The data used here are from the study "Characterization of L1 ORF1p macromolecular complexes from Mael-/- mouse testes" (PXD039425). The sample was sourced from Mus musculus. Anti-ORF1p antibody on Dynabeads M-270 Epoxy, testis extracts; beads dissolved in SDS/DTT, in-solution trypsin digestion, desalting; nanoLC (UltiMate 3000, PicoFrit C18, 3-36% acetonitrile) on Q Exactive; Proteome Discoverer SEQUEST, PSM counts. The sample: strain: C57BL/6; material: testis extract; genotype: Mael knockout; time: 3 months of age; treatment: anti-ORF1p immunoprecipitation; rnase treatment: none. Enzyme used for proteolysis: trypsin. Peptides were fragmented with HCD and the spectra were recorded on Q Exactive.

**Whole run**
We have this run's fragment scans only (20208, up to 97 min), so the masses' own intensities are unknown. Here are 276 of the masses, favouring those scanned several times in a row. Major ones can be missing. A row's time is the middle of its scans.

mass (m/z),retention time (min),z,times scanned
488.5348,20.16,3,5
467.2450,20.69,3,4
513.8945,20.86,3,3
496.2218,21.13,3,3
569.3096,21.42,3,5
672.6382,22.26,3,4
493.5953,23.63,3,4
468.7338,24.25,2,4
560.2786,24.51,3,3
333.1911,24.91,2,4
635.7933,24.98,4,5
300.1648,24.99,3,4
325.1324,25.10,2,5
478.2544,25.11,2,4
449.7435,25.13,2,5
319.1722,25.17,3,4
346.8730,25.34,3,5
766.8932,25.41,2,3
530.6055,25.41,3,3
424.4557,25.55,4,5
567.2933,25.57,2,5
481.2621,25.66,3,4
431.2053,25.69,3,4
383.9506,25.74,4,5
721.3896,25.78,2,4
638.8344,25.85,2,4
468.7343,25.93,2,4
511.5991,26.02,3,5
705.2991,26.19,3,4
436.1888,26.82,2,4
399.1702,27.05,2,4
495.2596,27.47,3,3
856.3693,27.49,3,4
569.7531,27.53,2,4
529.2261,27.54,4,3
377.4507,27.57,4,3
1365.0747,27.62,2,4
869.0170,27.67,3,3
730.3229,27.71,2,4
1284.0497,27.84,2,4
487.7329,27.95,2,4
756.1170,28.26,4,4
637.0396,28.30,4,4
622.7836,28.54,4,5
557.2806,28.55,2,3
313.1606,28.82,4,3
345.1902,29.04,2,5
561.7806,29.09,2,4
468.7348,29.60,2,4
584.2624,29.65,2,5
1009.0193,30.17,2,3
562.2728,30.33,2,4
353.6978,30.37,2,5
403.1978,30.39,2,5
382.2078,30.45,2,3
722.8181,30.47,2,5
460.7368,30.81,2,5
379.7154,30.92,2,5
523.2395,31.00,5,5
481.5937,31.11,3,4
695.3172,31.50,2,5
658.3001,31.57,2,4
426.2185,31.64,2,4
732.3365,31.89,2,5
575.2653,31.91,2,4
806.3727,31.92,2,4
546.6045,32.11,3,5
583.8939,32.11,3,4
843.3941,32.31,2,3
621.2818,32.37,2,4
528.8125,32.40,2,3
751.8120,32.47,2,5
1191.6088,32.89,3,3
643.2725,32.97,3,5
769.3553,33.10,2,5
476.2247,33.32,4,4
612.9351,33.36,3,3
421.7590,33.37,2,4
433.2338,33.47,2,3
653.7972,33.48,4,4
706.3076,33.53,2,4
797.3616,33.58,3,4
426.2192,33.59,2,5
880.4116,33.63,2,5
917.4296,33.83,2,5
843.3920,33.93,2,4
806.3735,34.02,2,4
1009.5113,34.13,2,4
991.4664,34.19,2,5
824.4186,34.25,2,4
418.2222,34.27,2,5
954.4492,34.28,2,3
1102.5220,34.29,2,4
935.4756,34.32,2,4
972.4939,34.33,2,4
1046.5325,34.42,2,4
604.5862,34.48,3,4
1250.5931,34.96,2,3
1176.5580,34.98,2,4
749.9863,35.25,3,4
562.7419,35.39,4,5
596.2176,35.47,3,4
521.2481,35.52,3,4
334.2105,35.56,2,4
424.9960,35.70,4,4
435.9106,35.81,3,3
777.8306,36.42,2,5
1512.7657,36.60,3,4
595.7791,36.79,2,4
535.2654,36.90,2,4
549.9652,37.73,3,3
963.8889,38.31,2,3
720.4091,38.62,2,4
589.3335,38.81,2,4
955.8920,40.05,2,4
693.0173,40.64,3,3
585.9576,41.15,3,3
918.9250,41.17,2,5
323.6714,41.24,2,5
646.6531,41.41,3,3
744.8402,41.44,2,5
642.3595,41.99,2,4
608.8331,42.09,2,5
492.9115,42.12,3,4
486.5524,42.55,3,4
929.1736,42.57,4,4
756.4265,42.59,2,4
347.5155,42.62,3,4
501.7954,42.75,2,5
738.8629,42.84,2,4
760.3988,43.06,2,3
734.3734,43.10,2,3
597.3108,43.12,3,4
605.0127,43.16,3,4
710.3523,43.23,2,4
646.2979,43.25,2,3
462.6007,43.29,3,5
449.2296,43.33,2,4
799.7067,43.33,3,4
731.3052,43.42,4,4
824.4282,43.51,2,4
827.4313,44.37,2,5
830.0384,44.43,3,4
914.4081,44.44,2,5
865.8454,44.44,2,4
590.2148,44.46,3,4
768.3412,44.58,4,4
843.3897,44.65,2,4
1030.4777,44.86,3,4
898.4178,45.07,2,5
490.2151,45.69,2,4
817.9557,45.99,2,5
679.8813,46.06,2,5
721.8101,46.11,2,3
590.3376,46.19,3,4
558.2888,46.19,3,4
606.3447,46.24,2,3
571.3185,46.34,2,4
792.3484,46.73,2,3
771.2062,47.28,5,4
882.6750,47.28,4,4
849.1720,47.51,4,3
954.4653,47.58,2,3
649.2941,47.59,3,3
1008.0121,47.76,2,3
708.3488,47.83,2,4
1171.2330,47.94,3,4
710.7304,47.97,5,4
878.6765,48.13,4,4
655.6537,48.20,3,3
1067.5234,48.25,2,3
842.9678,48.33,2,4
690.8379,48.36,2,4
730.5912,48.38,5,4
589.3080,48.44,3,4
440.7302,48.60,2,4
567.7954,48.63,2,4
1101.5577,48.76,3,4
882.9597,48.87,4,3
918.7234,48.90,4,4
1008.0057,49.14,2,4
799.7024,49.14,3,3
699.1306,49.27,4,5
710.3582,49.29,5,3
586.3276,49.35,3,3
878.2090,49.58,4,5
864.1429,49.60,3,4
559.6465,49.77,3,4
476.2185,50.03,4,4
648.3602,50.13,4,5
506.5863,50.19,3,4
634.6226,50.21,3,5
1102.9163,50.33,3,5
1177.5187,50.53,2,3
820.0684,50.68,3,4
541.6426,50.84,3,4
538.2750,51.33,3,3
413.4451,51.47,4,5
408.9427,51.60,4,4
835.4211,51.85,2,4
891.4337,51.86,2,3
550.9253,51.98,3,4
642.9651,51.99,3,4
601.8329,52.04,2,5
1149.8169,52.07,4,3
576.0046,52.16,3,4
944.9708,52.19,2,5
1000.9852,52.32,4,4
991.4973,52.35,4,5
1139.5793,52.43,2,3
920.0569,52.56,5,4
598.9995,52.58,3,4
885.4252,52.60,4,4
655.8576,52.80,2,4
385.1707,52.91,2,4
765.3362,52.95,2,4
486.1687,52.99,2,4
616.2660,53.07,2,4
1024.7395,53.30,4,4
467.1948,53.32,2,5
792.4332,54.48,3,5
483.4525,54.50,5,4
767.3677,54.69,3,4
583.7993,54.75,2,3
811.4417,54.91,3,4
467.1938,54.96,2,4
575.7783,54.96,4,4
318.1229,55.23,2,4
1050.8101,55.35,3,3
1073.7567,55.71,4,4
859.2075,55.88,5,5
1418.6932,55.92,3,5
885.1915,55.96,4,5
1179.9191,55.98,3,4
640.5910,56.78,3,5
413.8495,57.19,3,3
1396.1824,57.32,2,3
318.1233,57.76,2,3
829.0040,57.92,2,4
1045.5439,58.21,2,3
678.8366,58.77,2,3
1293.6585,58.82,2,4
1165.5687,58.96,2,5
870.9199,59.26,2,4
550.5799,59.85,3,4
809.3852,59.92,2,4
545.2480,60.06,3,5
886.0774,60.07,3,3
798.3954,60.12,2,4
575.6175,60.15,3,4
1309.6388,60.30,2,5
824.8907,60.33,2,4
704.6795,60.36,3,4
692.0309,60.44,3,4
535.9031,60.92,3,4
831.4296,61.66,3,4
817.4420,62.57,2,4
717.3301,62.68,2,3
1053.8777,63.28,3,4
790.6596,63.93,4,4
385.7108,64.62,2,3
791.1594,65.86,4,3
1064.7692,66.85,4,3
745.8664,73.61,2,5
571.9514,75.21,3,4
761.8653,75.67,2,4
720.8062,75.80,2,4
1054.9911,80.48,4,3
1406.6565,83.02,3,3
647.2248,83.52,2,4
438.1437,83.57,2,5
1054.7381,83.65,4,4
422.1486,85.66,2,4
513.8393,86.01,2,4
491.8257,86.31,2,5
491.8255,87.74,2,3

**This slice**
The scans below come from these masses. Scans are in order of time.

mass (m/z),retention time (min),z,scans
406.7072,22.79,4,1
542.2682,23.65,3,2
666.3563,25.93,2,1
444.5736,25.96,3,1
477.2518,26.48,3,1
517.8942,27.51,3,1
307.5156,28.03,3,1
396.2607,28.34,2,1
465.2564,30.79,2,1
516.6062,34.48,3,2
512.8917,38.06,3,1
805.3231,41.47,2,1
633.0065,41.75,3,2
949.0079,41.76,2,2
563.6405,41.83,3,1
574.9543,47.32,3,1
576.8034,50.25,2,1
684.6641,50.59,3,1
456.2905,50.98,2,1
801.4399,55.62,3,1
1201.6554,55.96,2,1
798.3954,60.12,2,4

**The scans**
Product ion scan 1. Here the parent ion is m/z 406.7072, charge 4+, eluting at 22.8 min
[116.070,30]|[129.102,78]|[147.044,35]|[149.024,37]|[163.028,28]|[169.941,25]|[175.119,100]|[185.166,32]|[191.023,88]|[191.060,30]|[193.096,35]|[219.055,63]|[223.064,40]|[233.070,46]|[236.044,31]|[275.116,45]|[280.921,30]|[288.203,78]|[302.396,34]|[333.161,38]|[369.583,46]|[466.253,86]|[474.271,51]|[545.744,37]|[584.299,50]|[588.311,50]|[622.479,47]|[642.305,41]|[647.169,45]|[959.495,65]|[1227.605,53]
What it could be:
#1 VLEDAHNKENGELR (90%)
Matched peaks: {"175.119": "y1", "288.203": "y2", "474.271": "y4", "588.311": "y5", "959.495": "y8", "584.299": "y10^2", "333.161": "b6^2", "185.166": "a2"}

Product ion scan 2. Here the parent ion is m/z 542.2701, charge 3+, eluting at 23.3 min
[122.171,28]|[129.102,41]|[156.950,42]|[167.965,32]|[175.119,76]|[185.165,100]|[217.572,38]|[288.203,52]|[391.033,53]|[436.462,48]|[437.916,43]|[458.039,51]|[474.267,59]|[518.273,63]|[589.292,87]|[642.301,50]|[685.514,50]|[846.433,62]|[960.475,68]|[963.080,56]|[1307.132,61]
Against scan 1, the neutral mass is about 0.99 Da heavier. Recurring here: scan 1's y1, y2 and y4. Moved by the same mass: that scan's y5 to 589.292, y8 to 960.475.
What it could be:
#1 VLEDAHNKEN(deam)GELR (99%)
Matched peaks: {"175.119": "y1", "288.203": "y2", "474.267": "y4", "589.292": "y5", "846.433": "y7", "960.475": "y8", "642.301": "y11^2", "185.165": "a2"}

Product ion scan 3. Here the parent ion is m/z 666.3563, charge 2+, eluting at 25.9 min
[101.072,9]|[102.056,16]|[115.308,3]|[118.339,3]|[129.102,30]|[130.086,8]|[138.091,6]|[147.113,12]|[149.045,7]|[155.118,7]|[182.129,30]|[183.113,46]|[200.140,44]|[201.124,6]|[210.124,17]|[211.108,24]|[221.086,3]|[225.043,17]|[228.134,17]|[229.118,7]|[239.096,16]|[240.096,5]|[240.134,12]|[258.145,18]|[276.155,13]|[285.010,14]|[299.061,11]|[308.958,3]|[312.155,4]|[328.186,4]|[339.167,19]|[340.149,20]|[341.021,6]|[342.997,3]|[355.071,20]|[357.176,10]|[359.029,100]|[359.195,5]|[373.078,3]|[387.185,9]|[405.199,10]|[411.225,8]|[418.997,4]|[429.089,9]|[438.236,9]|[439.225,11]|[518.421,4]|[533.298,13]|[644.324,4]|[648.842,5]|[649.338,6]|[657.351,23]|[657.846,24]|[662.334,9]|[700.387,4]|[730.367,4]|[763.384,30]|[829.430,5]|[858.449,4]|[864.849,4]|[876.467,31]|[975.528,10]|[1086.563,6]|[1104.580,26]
What it could be:
#1 QVEVLTEKEEK (99%)
Matched peaks: {"147.113": "y1", "276.155": "y2", "405.199": "y3", "533.298": "y4", "662.334": "y5", "763.384": "y6", "876.467": "y7", "975.528": "y8", "1104.580": "y9", "228.134": "b2", "357.176": "b3", "129.102": "y1-H2O", "130.086": "y1-NH3", "258.145": "y2-H2O", "387.185": "y3-H2O", "644.324": "y5-H2O", "858.449": "y7-H2O", "1086.563": "y9-H2O", "210.124": "b2-H2O", "211.108": "b2-NH3", "339.167": "b3-H2O", "340.149": "b3-NH3", "438.236": "b4-H2O", "101.072": "a1", "200.140": "a2", "657.351": "p-H2O^2", "657.846": "p-NH3^2", "201.124": "int(VE-CO)", "229.118": "int(VE)", "328.186": "int(VEV)", "359.195": "int(TEK)", "102.056": "imm(E)"}

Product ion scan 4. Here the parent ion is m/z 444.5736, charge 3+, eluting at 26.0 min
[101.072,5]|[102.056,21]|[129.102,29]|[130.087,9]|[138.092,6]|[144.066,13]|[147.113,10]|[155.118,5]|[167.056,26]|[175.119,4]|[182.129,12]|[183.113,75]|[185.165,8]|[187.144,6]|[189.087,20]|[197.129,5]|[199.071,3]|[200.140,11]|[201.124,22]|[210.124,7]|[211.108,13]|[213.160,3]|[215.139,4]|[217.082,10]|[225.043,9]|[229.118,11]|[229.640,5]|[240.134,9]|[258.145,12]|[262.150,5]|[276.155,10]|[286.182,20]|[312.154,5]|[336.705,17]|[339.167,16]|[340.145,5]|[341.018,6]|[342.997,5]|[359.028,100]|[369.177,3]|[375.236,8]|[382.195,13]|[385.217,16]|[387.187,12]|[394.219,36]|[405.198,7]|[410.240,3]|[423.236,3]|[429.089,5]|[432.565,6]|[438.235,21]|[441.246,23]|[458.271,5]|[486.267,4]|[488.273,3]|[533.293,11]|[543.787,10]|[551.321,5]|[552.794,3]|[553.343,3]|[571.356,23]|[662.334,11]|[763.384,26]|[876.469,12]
Same neutral mass as scan 3, in a different charge state and at about the same time. The peaks in common include that scan's y1, y2, y3, y4, y5, y6 and y7.
What it could be:
#1 QVEVLTEKEEK (99%)
Matched peaks: {"147.113": "y1", "276.155": "y2", "405.198": "y3", "533.293": "y4", "662.334": "y5", "763.384": "y6", "382.195": "y6^2", "876.469": "y7", "488.273": "y8^2", "552.794": "y9^2", "129.102": "y1-H2O", "130.087": "y1-NH3", "258.145": "y2-H2O", "387.187": "y3-H2O", "543.787": "y9-H2O^2", "210.124": "b2-H2O", "211.108": "b2-NH3", "339.167": "b3-H2O", "438.235": "b4-H2O", "551.321": "b5-H2O", "101.072": "a1", "200.140": "a2", "102.056": "imm(E)"}

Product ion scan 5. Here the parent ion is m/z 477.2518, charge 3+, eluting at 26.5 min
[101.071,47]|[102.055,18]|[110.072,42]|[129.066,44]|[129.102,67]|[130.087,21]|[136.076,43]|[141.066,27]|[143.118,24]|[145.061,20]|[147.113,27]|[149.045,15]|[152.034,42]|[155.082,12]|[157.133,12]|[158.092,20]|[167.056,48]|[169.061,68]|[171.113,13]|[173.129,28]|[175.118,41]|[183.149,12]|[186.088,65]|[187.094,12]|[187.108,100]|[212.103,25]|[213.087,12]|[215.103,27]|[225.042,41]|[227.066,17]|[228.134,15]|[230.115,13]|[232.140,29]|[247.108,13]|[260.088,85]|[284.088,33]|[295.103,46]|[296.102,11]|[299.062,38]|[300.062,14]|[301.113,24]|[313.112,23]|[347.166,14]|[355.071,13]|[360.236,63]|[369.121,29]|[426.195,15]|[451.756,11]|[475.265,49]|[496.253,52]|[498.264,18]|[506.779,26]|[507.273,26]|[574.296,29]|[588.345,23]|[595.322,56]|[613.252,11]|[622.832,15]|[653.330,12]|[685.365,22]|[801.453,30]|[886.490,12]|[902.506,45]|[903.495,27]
What it could be:
#1 GQDVQTVNIDGRK (99%)
Matched peaks: {"147.113": "y1", "360.236": "y3", "475.265": "y4", "588.345": "y5", "801.453": "y7", "902.506": "y8", "451.756": "y8^2", "622.832": "y11^2", "186.088": "b2", "301.113": "b3", "129.102": "y1-H2O", "130.087": "y1-NH3", "685.365": "y6-NH3", "506.779": "y9-H2O^2", "507.273": "y9-NH3^2", "169.061": "b2-NH3", "284.088": "b3-NH3", "158.092": "a2", "101.071": "imm(Q)", "187.094": "b2 13C"}

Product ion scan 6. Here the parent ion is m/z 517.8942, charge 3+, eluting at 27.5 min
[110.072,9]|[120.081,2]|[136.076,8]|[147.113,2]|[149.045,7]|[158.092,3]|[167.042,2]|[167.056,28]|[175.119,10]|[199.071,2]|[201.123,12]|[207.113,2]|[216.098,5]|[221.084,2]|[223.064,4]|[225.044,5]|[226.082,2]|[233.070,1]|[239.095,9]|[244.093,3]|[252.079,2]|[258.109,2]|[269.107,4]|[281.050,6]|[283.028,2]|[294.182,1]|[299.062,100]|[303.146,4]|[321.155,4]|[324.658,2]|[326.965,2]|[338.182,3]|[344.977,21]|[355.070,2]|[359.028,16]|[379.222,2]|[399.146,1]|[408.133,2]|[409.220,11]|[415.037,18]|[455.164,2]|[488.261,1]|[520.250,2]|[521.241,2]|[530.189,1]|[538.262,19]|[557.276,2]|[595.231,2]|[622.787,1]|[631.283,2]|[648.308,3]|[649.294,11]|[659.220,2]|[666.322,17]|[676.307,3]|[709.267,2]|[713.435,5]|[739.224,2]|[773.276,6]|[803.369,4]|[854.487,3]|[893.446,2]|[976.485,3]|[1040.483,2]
What it could be:
#1 NEMHM(ox)NIQEAYR (95%)
#2 NEM(ox)HMNIQEAYR (5%)
Matched peaks for the leading candidate: {"175.119": "y1", "338.182": "y2", "409.220": "y3", "538.262": "y4", "666.322": "y5", "893.446": "y7", "1040.483": "y8", "244.093": "b2", "773.276": "b6", "158.092": "y1-NH3", "321.155": "y2-NH3", "520.250": "y4-H2O", "521.241": "y4-NH3", "648.308": "y5-H2O", "649.294": "y5-NH3", "324.658": "y5-H2O^2", "976.485": "y8-CH4SO", "226.082": "b2-H2O", "595.231": "b5-CH4SO", "216.098": "a2", "399.146": "int(HM(ox)N)", "530.189": "int(MHM(ox)N)", "110.072": "imm(H)", "136.076": "imm(Y)"}

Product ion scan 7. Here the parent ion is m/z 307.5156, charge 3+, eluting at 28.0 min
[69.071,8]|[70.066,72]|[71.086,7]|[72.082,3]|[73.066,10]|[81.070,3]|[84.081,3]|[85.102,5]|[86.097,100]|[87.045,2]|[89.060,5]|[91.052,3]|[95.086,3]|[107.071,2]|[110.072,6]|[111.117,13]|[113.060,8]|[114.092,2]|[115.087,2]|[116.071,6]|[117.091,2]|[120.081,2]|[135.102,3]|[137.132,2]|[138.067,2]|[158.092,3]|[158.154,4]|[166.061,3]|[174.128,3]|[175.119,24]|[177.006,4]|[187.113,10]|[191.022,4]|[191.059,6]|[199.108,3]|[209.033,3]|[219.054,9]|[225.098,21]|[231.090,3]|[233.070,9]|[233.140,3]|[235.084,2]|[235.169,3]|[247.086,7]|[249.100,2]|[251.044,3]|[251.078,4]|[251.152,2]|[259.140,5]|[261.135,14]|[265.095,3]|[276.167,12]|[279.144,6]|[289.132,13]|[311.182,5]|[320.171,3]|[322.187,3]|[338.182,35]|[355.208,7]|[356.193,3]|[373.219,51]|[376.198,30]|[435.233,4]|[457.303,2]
What it could be:
#1 SHIPLPTR (99%)
Matched peaks: {"175.119": "y1", "276.167": "y2", "373.219": "y3", "187.113": "y3^2", "225.098": "b2", "338.182": "b3", "435.233": "b4", "158.092": "y1-NH3", "259.140": "y2-NH3", "355.208": "y3-H2O", "356.193": "y3-NH3", "320.171": "b3-H2O", "199.108": "int(PT)", "251.152": "int(HI)", "70.066": "imm(P)", "86.097": "imm(L/I)", "110.072": "imm(H)"}

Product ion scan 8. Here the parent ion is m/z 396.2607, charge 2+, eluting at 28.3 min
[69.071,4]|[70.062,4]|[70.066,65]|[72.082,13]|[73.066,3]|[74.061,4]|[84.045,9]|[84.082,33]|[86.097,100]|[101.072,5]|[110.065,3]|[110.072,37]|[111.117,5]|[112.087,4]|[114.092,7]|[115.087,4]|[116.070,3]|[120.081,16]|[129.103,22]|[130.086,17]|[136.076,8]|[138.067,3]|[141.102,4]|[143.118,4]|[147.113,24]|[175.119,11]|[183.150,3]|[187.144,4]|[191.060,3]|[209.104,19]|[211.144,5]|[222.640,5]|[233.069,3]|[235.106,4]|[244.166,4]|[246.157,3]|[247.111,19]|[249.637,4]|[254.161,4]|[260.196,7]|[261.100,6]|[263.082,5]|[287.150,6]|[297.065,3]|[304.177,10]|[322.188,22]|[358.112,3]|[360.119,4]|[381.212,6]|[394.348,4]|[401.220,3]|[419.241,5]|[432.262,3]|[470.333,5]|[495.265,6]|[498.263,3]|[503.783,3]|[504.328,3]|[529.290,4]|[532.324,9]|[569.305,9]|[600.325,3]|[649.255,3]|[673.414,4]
What it could be:
#1 HAIPIIK (60%)
Matched peaks: {"147.113": "y1", "260.196": "y2", "470.333": "y4", "209.104": "b2", "322.188": "b3", "419.241": "b4", "532.324": "b5", "129.103": "y1-H2O", "130.086": "y1-NH3", "304.177": "b3-H2O", "504.328": "a5", "183.150": "int(IP-CO)", "211.144": "int(IP)", "70.066": "imm(P)", "84.082": "imm(K-NH3)", "86.097": "imm(L/I)", "110.072": "imm(H)"}

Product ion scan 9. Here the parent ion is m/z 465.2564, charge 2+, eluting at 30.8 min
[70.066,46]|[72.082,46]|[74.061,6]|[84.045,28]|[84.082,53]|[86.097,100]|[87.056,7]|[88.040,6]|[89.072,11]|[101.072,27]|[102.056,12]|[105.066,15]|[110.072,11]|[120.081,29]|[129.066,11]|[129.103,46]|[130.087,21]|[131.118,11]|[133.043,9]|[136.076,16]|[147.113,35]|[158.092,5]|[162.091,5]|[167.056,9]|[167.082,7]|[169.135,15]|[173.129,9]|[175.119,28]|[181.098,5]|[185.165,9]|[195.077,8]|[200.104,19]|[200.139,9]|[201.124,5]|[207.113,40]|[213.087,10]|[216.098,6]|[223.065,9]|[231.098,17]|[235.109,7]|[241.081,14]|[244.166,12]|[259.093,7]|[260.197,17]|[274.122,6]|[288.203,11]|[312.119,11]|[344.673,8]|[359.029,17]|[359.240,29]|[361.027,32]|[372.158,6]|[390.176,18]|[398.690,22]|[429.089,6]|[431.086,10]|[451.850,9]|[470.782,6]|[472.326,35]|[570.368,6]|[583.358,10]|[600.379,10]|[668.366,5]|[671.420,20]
What it could be:
#1 EEAQLAIR (99%)
Matched peaks: {"175.119": "y1", "288.203": "y2", "359.240": "y3", "472.326": "y4", "600.379": "y5", "671.420": "y6", "259.093": "b2", "158.092": "y1-NH3", "583.358": "y5-NH3", "241.081": "b2-H2O", "312.119": "b3-H2O", "102.056": "a1", "231.098": "a2", "84.045": "imm(E-H2O)", "86.097": "imm(L/I)", "101.072": "imm(Q)"}

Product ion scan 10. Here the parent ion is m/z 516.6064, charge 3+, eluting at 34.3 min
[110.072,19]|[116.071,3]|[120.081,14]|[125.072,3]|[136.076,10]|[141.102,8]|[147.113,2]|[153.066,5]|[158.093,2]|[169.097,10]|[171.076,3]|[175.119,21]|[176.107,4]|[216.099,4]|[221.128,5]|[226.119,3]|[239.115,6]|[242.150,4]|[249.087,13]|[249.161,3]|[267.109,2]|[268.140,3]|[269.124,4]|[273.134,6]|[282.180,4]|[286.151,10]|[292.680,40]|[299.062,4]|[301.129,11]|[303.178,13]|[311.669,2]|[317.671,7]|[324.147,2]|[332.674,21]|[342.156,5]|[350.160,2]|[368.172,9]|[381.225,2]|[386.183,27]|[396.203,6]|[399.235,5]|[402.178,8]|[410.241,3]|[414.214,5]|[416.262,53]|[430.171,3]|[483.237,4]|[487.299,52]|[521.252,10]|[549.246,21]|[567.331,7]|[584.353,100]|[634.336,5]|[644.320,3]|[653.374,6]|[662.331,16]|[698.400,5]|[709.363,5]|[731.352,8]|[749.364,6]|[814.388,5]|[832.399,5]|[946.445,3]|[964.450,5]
What it could be:
#1 FTHYLSTNPALQR (99%)
Matched peaks: {"175.119": "y1", "303.178": "y2", "416.262": "y3", "487.299": "y4", "584.353": "y5", "292.680": "y5^2", "698.400": "y6", "386.183": "b3", "549.246": "b4", "662.331": "b5", "749.364": "b6", "964.450": "b8", "158.093": "y1-NH3", "286.151": "y2-NH3", "399.235": "y3-NH3", "567.331": "y5-NH3", "368.172": "b3-H2O", "644.320": "b5-H2O", "731.352": "b6-H2O", "832.399": "b7-H2O", "946.445": "b8-H2O", "221.128": "a2", "521.252": "a4", "634.336": "a5", "141.102": "int(PA-CO)", "169.097": "int(PA)", "216.099": "int(TN)", "239.115": "int(TH)", "242.150": "int(LQ)", "273.134": "int(HY-CO)", "282.180": "int(PAL)", "301.129": "int(HY)", "402.178": "int(THY)", "410.241": "int(PALQ)", "414.214": "int(HYL)", "110.072": "imm(H)", "120.081": "imm(F)", "136.076": "imm(Y)"}

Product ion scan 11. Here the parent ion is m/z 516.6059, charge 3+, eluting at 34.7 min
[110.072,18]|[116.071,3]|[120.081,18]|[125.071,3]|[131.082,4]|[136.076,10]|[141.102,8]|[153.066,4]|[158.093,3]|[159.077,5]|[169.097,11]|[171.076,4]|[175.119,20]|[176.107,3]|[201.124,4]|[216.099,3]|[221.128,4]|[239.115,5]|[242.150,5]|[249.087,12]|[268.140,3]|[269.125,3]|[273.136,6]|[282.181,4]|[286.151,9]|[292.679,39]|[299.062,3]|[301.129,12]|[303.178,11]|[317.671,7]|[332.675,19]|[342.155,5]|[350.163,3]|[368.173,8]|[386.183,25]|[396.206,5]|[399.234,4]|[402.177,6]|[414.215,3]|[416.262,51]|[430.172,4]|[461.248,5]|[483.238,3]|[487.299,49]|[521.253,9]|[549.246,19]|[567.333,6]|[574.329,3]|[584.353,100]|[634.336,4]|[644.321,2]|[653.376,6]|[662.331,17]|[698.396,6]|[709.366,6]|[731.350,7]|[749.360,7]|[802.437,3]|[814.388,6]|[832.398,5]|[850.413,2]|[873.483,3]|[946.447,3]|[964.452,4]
Same precursor as scan 10 and at about the same time. Recurring here: scan 10's b8, y1, y2, y3, y4, y5, y5^2 and y6.
What it could be:
#1 FTHYLSTNPALQR (99%)
Matched peaks: {"175.119": "y1", "303.178": "y2", "416.262": "y3", "487.299": "y4", "584.353": "y5", "292.679": "y5^2", "698.396": "y6", "386.183": "b3", "549.246": "b4", "662.331": "b5", "749.360": "b6", "850.413": "b7", "964.452": "b8", "158.093": "y1-NH3", "286.151": "y2-NH3", "399.234": "y3-NH3", "368.173": "b3-H2O", "644.321": "b5-H2O", "731.350": "b6-H2O", "832.398": "b7-H2O", "946.447": "b8-H2O", "221.128": "a2", "521.253": "a4", "634.336": "a5", "141.102": "int(PA-CO)", "169.097": "int(PA)", "201.124": "int(LS)", "216.099": "int(TN)", "239.115": "int(TH)", "242.150": "int(LQ)", "273.136": "int(HY-CO)", "282.181": "int(PAL)", "301.129": "int(HY)", "402.177": "int(THY)", "414.215": "int(HYL)", "110.072": "imm(H)", "120.081": "imm(F)", "136.076": "imm(Y)"}

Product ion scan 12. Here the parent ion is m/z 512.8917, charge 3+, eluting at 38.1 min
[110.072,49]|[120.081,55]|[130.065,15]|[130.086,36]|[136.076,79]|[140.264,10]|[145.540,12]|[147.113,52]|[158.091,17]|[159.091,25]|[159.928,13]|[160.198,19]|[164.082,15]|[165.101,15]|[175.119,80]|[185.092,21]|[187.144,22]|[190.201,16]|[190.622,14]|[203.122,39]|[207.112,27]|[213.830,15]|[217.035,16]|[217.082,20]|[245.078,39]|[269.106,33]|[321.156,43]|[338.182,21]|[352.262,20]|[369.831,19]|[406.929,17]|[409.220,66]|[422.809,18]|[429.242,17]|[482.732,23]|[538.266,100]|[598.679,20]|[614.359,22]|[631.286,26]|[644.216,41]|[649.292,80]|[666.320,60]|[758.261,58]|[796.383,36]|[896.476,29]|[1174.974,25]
Against scan 6, this peptide measures about 15.01 Da lighter. Shared peaks include that scan's y1, y2, y3, y4 and y5. Shifted by that mass: that scan's b6 to 758.261.
What it could be:
#1 N(deam)EMHMNIQEAYR (98%)
Matched peaks: {"175.119": "y1", "338.182": "y2", "409.220": "y3", "538.266": "y4", "666.320": "y5", "245.078": "b2", "644.216": "b5", "758.261": "b6", "158.091": "y1-NH3", "321.156": "y2-NH3", "649.292": "y5-NH3", "217.082": "a2", "269.106": "int(MH)", "110.072": "imm(H)", "136.076": "imm(Y)"}

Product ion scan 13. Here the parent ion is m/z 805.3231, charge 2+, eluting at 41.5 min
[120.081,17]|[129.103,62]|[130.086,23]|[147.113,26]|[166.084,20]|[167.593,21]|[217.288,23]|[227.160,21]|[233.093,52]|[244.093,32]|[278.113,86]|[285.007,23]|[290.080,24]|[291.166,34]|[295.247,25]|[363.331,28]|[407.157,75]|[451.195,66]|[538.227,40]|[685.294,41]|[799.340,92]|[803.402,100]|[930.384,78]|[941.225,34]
What it could be:
#1 YNEC(cam)LMNFSC(cam)SGK (99%)
Matched peaks: {"147.113": "y1", "291.166": "y3", "451.195": "y4", "538.227": "y5", "685.294": "y6", "799.340": "y7", "930.384": "y8", "278.113": "b2", "407.157": "b3", "129.103": "y1-H2O", "130.086": "y1-NH3", "244.093": "int(NE)", "290.080": "int(EC(cam))", "120.081": "imm(F)"}

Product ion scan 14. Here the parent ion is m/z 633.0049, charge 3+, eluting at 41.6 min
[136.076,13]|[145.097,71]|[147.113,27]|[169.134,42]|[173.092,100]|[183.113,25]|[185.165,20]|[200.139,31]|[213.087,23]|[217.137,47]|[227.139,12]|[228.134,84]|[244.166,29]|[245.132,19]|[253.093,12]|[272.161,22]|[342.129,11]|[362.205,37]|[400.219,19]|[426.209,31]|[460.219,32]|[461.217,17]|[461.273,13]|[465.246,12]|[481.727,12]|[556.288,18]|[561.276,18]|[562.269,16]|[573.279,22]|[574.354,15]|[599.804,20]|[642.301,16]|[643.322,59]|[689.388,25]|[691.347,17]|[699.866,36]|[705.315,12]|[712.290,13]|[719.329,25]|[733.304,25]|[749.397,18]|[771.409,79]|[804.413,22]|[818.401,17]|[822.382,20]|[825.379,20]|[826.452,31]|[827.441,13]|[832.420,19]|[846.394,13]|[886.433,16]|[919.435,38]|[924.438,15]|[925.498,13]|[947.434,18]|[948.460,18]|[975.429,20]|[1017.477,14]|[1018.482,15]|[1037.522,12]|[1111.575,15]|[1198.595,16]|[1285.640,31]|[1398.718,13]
What it could be:
#1 TAVQVLSSGEVHDIVSQK (99%)
Matched peaks: {"147.113": "y1", "362.205": "y3", "461.273": "y4", "574.354": "y5", "689.388": "y6", "826.452": "y7", "925.498": "y8", "1111.575": "y10", "556.288": "y10^2", "1198.595": "y11", "599.804": "y11^2", "1285.640": "y12", "643.322": "y12^2", "1398.718": "y13", "699.866": "y13^2", "749.397": "y14^2", "173.092": "b2", "272.161": "b3", "400.219": "b4", "1037.522": "y9-NH3", "691.347": "y13-NH3^2", "804.413": "y15-H2O^2", "145.097": "a2", "244.166": "a3", "200.139": "int(VQ-CO)", "228.134": "int(VQ)", "253.093": "int(HD)", "465.246": "int(VHDI)"}

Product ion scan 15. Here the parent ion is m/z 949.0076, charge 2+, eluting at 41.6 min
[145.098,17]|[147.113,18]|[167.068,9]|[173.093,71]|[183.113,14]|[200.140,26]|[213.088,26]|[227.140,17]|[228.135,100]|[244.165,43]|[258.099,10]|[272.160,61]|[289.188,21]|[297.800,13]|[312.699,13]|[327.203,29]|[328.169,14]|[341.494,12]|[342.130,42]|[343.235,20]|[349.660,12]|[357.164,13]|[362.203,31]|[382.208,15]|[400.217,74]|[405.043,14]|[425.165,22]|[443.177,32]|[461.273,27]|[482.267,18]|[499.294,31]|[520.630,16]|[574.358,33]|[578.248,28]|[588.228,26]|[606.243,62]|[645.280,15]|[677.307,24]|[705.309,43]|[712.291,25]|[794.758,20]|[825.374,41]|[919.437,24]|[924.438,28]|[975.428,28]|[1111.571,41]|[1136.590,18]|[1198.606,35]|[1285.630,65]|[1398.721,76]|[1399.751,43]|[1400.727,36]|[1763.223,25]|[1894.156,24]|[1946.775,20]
Same neutral mass as scan 14, at another charge and at about the same time. Shared peaks include that scan's y1, y3, y4, y5, y10, y11, y12 and y13.
What it could be:
#1 TAVQVLSSGEVHDIVSQK (99%)
Matched peaks: {"147.113": "y1", "362.203": "y3", "461.273": "y4", "574.358": "y5", "1111.571": "y10", "1198.606": "y11", "1285.630": "y12", "1398.721": "y13", "173.093": "b2", "272.160": "b3", "400.217": "b4", "499.294": "b5", "382.208": "b4-H2O", "482.267": "b5-NH3", "145.098": "a2", "244.165": "a3", "327.203": "int(VQV)"}

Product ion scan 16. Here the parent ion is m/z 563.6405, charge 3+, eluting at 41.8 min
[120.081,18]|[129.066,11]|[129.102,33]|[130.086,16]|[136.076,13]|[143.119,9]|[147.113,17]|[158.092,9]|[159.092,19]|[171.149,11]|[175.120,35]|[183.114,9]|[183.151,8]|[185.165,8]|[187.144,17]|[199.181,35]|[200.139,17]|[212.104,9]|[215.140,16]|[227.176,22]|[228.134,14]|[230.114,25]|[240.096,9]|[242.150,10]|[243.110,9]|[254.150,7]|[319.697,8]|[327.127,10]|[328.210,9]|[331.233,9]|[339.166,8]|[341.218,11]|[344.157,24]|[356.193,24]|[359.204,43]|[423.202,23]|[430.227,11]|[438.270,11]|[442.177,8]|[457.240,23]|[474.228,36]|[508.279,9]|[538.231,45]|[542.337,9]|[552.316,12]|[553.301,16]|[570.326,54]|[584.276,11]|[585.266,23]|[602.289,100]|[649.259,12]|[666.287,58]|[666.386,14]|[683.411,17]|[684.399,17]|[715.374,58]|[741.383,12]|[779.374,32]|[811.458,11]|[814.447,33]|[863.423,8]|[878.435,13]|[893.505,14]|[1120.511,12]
What it could be:
#1 ILTQNIQVIQDTM(ox)R (99%)
Matched peaks: {"175.120": "y1", "423.202": "y3", "212.104": "y3^2", "538.231": "y4", "666.287": "y5", "779.374": "y6", "878.435": "y7", "227.176": "b2", "570.326": "b5", "683.411": "b6", "811.458": "b7", "158.092": "y1-NH3", "359.204": "y3-CH4SO", "474.228": "y4-CH4SO", "602.289": "y5-CH4SO", "649.259": "y5-NH3", "715.374": "y6-CH4SO", "814.447": "y7-CH4SO", "438.270": "b4-H2O", "552.316": "b5-H2O", "553.301": "b5-NH3", "666.386": "b6-NH3", "893.505": "b8-NH3", "199.181": "a2", "341.218": "int(IQV)", "344.157": "int(TQN)", "356.193": "int(QNI)", "457.240": "int(LTQN)"}

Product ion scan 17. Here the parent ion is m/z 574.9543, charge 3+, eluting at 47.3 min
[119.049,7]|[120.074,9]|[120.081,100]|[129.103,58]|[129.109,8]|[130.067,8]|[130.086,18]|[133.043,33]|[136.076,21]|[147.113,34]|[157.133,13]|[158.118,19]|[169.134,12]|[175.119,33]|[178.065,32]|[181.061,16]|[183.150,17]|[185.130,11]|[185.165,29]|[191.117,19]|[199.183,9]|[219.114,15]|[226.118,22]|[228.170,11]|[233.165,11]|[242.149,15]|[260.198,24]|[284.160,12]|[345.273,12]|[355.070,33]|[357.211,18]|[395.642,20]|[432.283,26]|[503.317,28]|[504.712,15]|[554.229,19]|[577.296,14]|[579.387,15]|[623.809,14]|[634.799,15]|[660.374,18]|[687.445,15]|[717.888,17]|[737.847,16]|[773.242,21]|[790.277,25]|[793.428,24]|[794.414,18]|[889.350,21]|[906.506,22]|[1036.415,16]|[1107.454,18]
What it could be:
#1 C(cam)QDDRDVFALATAIK (99%)
Matched peaks: {"147.113": "y1", "260.198": "y2", "432.283": "y4", "503.317": "y5", "687.445": "y7", "660.374": "y12^2", "717.888": "y13^2", "790.277": "b6", "395.642": "b6^2", "889.350": "b7", "1036.415": "b8", "1107.454": "b9", "554.229": "b9^2", "129.103": "y1-H2O", "130.086": "y1-NH3", "773.242": "b6-NH3", "133.043": "a1", "157.133": "int(AL-CO)", "185.130": "int(AL)", "191.117": "int(FA-CO)", "219.114": "int(FA)", "357.211": "int(ALAT)", "120.081": "imm(F)"}

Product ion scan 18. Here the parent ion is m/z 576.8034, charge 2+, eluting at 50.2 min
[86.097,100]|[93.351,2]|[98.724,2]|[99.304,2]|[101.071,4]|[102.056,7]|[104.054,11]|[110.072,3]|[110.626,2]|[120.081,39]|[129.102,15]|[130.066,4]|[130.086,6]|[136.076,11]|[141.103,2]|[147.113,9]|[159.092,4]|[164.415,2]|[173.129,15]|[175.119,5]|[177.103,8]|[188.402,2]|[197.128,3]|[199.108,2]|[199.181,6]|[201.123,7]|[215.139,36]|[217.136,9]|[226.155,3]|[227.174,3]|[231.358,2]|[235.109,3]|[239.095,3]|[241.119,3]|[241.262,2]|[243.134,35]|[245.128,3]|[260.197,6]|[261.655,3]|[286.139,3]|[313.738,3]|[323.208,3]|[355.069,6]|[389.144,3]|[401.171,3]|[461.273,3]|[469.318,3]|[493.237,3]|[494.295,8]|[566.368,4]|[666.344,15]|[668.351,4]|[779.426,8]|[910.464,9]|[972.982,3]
What it could be:
#1 LEMLGDSFLK (99%)
Matched peaks: {"147.113": "y1", "260.197": "y2", "494.295": "y4", "666.344": "y6", "779.426": "y7", "910.464": "y8", "243.134": "b2", "129.102": "y1-H2O", "130.086": "y1-NH3", "215.139": "a2", "235.109": "int(SF)", "286.139": "int(LGD)", "86.097": "imm(L/I)", "102.056": "imm(E)", "104.054": "imm(M)", "120.081": "imm(F)"}

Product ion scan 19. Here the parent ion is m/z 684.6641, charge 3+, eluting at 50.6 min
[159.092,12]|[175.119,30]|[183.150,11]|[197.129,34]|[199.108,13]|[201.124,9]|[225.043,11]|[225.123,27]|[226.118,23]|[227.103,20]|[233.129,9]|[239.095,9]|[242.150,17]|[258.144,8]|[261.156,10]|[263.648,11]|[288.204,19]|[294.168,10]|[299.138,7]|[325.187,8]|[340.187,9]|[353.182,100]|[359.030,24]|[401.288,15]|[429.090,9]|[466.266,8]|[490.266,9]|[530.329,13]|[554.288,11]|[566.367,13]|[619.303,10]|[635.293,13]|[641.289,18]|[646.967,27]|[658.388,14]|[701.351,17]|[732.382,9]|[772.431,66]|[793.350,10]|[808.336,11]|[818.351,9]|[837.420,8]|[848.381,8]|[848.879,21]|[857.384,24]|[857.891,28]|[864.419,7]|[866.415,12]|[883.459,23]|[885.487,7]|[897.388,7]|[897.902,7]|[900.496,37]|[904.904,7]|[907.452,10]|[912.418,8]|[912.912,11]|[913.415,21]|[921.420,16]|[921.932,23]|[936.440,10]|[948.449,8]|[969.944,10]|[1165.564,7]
What it could be:
#1 LPQSQTEWAQLLESQQK with a calcium ion in place of two protons (+37.947 Da) (unlocalised) (40%)
Matched peaks: {"490.266": "y4", "619.303": "y5", "732.382": "y6", "857.384": "y14^2", "921.420": "y15^2", "969.944": "y16^2", "646.967": "y16^3", "554.288": "b5", "258.144": "y2-NH3", "848.381": "y14-H2O^2", "848.879": "y14-NH3^2", "912.418": "y15-H2O^2", "912.912": "y15-NH3^2", "183.150": "a2", "159.092": "imm(W)", "857.891": "y14^2 13C", "913.415": "y15-NH3^2 13C"}

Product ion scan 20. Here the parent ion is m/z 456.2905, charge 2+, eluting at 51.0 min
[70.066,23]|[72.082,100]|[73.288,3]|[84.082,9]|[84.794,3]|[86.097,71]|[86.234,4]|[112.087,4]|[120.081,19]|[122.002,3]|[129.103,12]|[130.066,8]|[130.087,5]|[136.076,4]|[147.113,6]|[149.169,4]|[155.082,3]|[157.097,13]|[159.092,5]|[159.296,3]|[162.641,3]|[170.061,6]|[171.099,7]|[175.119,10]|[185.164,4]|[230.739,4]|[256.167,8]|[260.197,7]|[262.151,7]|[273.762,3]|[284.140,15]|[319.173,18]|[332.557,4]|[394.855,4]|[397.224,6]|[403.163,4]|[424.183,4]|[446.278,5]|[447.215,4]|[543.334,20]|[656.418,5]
What it could be:
#1 VGVLPWIK (99%)
Matched peaks: {"147.113": "y1", "260.197": "y2", "446.278": "y3", "543.334": "y4", "656.418": "y5", "157.097": "b2", "256.167": "b3", "130.087": "y1-NH3", "129.103": "a2", "284.140": "int(PW)", "397.224": "int(LPW)", "70.066": "imm(P)", "72.082": "imm(V)", "84.082": "imm(K-NH3)", "86.097": "imm(L/I)", "159.092": "imm(W)"}

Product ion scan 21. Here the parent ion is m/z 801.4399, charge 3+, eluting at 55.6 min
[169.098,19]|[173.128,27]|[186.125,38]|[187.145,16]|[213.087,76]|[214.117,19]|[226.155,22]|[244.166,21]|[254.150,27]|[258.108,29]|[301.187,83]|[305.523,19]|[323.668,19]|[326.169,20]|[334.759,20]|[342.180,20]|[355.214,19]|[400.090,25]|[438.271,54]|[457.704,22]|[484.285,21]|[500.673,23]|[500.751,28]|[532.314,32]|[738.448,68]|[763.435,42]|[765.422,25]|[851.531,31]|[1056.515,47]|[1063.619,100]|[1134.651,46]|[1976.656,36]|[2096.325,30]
What it could be:
#1 NVQEQSLEAGLVAPDLPGVLAPGK (90%)
Matched peaks: {"301.187": "y3", "738.448": "y8", "851.531": "y9", "1063.619": "y11", "532.314": "y11^2", "1134.651": "y12", "214.117": "b2", "342.180": "b3", "1056.515": "b10", "186.125": "a2", "169.098": "int(AP)", "213.087": "int(PD)", "254.150": "int(PGV)", "258.108": "int(QE)", "326.169": "int(PDL)", "438.271": "int(PGVLA)"}

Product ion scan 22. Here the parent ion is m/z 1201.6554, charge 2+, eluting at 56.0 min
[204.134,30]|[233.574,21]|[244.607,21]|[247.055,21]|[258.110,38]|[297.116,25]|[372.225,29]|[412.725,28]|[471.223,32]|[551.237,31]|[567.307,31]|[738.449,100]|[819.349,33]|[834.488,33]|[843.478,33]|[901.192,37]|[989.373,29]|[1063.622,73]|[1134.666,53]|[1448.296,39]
The same neutral mass as scan 21, at another charge and at about the same time. The peaks in common include scan 21's y8, y11 and y12.
What it could be:
#1 NVQEQSLEAGLVAPDLPGVLAPGK (90%)
Matched peaks: {"204.134": "y2", "372.225": "y4", "738.449": "y8", "1063.622": "y11", "1134.666": "y12", "471.223": "b4", "258.110": "int(QE)"}

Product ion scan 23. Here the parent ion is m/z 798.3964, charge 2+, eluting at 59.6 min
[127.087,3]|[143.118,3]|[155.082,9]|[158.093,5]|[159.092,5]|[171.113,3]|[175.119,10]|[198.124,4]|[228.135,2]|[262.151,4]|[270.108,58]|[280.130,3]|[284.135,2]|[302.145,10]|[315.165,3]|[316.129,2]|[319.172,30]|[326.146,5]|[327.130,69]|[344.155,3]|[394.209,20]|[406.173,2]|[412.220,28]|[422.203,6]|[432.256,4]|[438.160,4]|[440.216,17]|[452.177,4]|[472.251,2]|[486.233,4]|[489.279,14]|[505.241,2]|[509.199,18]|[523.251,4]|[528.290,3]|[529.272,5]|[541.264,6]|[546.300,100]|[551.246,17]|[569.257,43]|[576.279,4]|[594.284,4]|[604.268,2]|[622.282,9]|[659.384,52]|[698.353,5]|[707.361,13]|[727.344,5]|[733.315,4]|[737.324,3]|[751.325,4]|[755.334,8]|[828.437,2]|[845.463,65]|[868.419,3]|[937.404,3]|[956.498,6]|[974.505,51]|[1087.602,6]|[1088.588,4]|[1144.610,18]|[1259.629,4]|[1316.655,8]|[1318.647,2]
What it could be: unassigned

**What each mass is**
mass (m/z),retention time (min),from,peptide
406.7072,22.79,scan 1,VLEDAHNKENGELR
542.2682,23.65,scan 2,VLEDAHNKEN(deam)GELR
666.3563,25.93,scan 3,QVEVLTEKEEK
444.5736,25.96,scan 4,QVEVLTEKEEK
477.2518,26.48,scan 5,GQDVQTVNIDGRK
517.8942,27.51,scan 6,NEMHM(ox)NIQEAYR (site uncertain)
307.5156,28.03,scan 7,SHIPLPTR
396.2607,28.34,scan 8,HAIPIIK (uncertain)
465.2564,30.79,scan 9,EEAQLAIR
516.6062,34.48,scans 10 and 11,FTHYLSTNPALQR
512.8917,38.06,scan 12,N(deam)EMHMNIQEAYR
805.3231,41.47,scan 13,YNEC(cam)LMNFSC(cam)SGK
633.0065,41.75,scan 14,TAVQVLSSGEVHDIVSQK
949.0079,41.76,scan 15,TAVQVLSSGEVHDIVSQK
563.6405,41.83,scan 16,ILTQNIQVIQDTM(ox)R
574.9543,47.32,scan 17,C(cam)QDDRDVFALATAIK
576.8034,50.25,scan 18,LEMLGDSFLK
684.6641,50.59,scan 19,LPQSQTEWAQLLESQQK + a calcium ion in place of two protons (+37.947 Da) (site open) (only a guess)
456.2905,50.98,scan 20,VGVLPWIK
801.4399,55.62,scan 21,NVQEQSLEAGLVAPDLPGVLAPGK
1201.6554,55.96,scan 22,NVQEQSLEAGLVAPDLPGVLAPGK
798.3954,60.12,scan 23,not assigned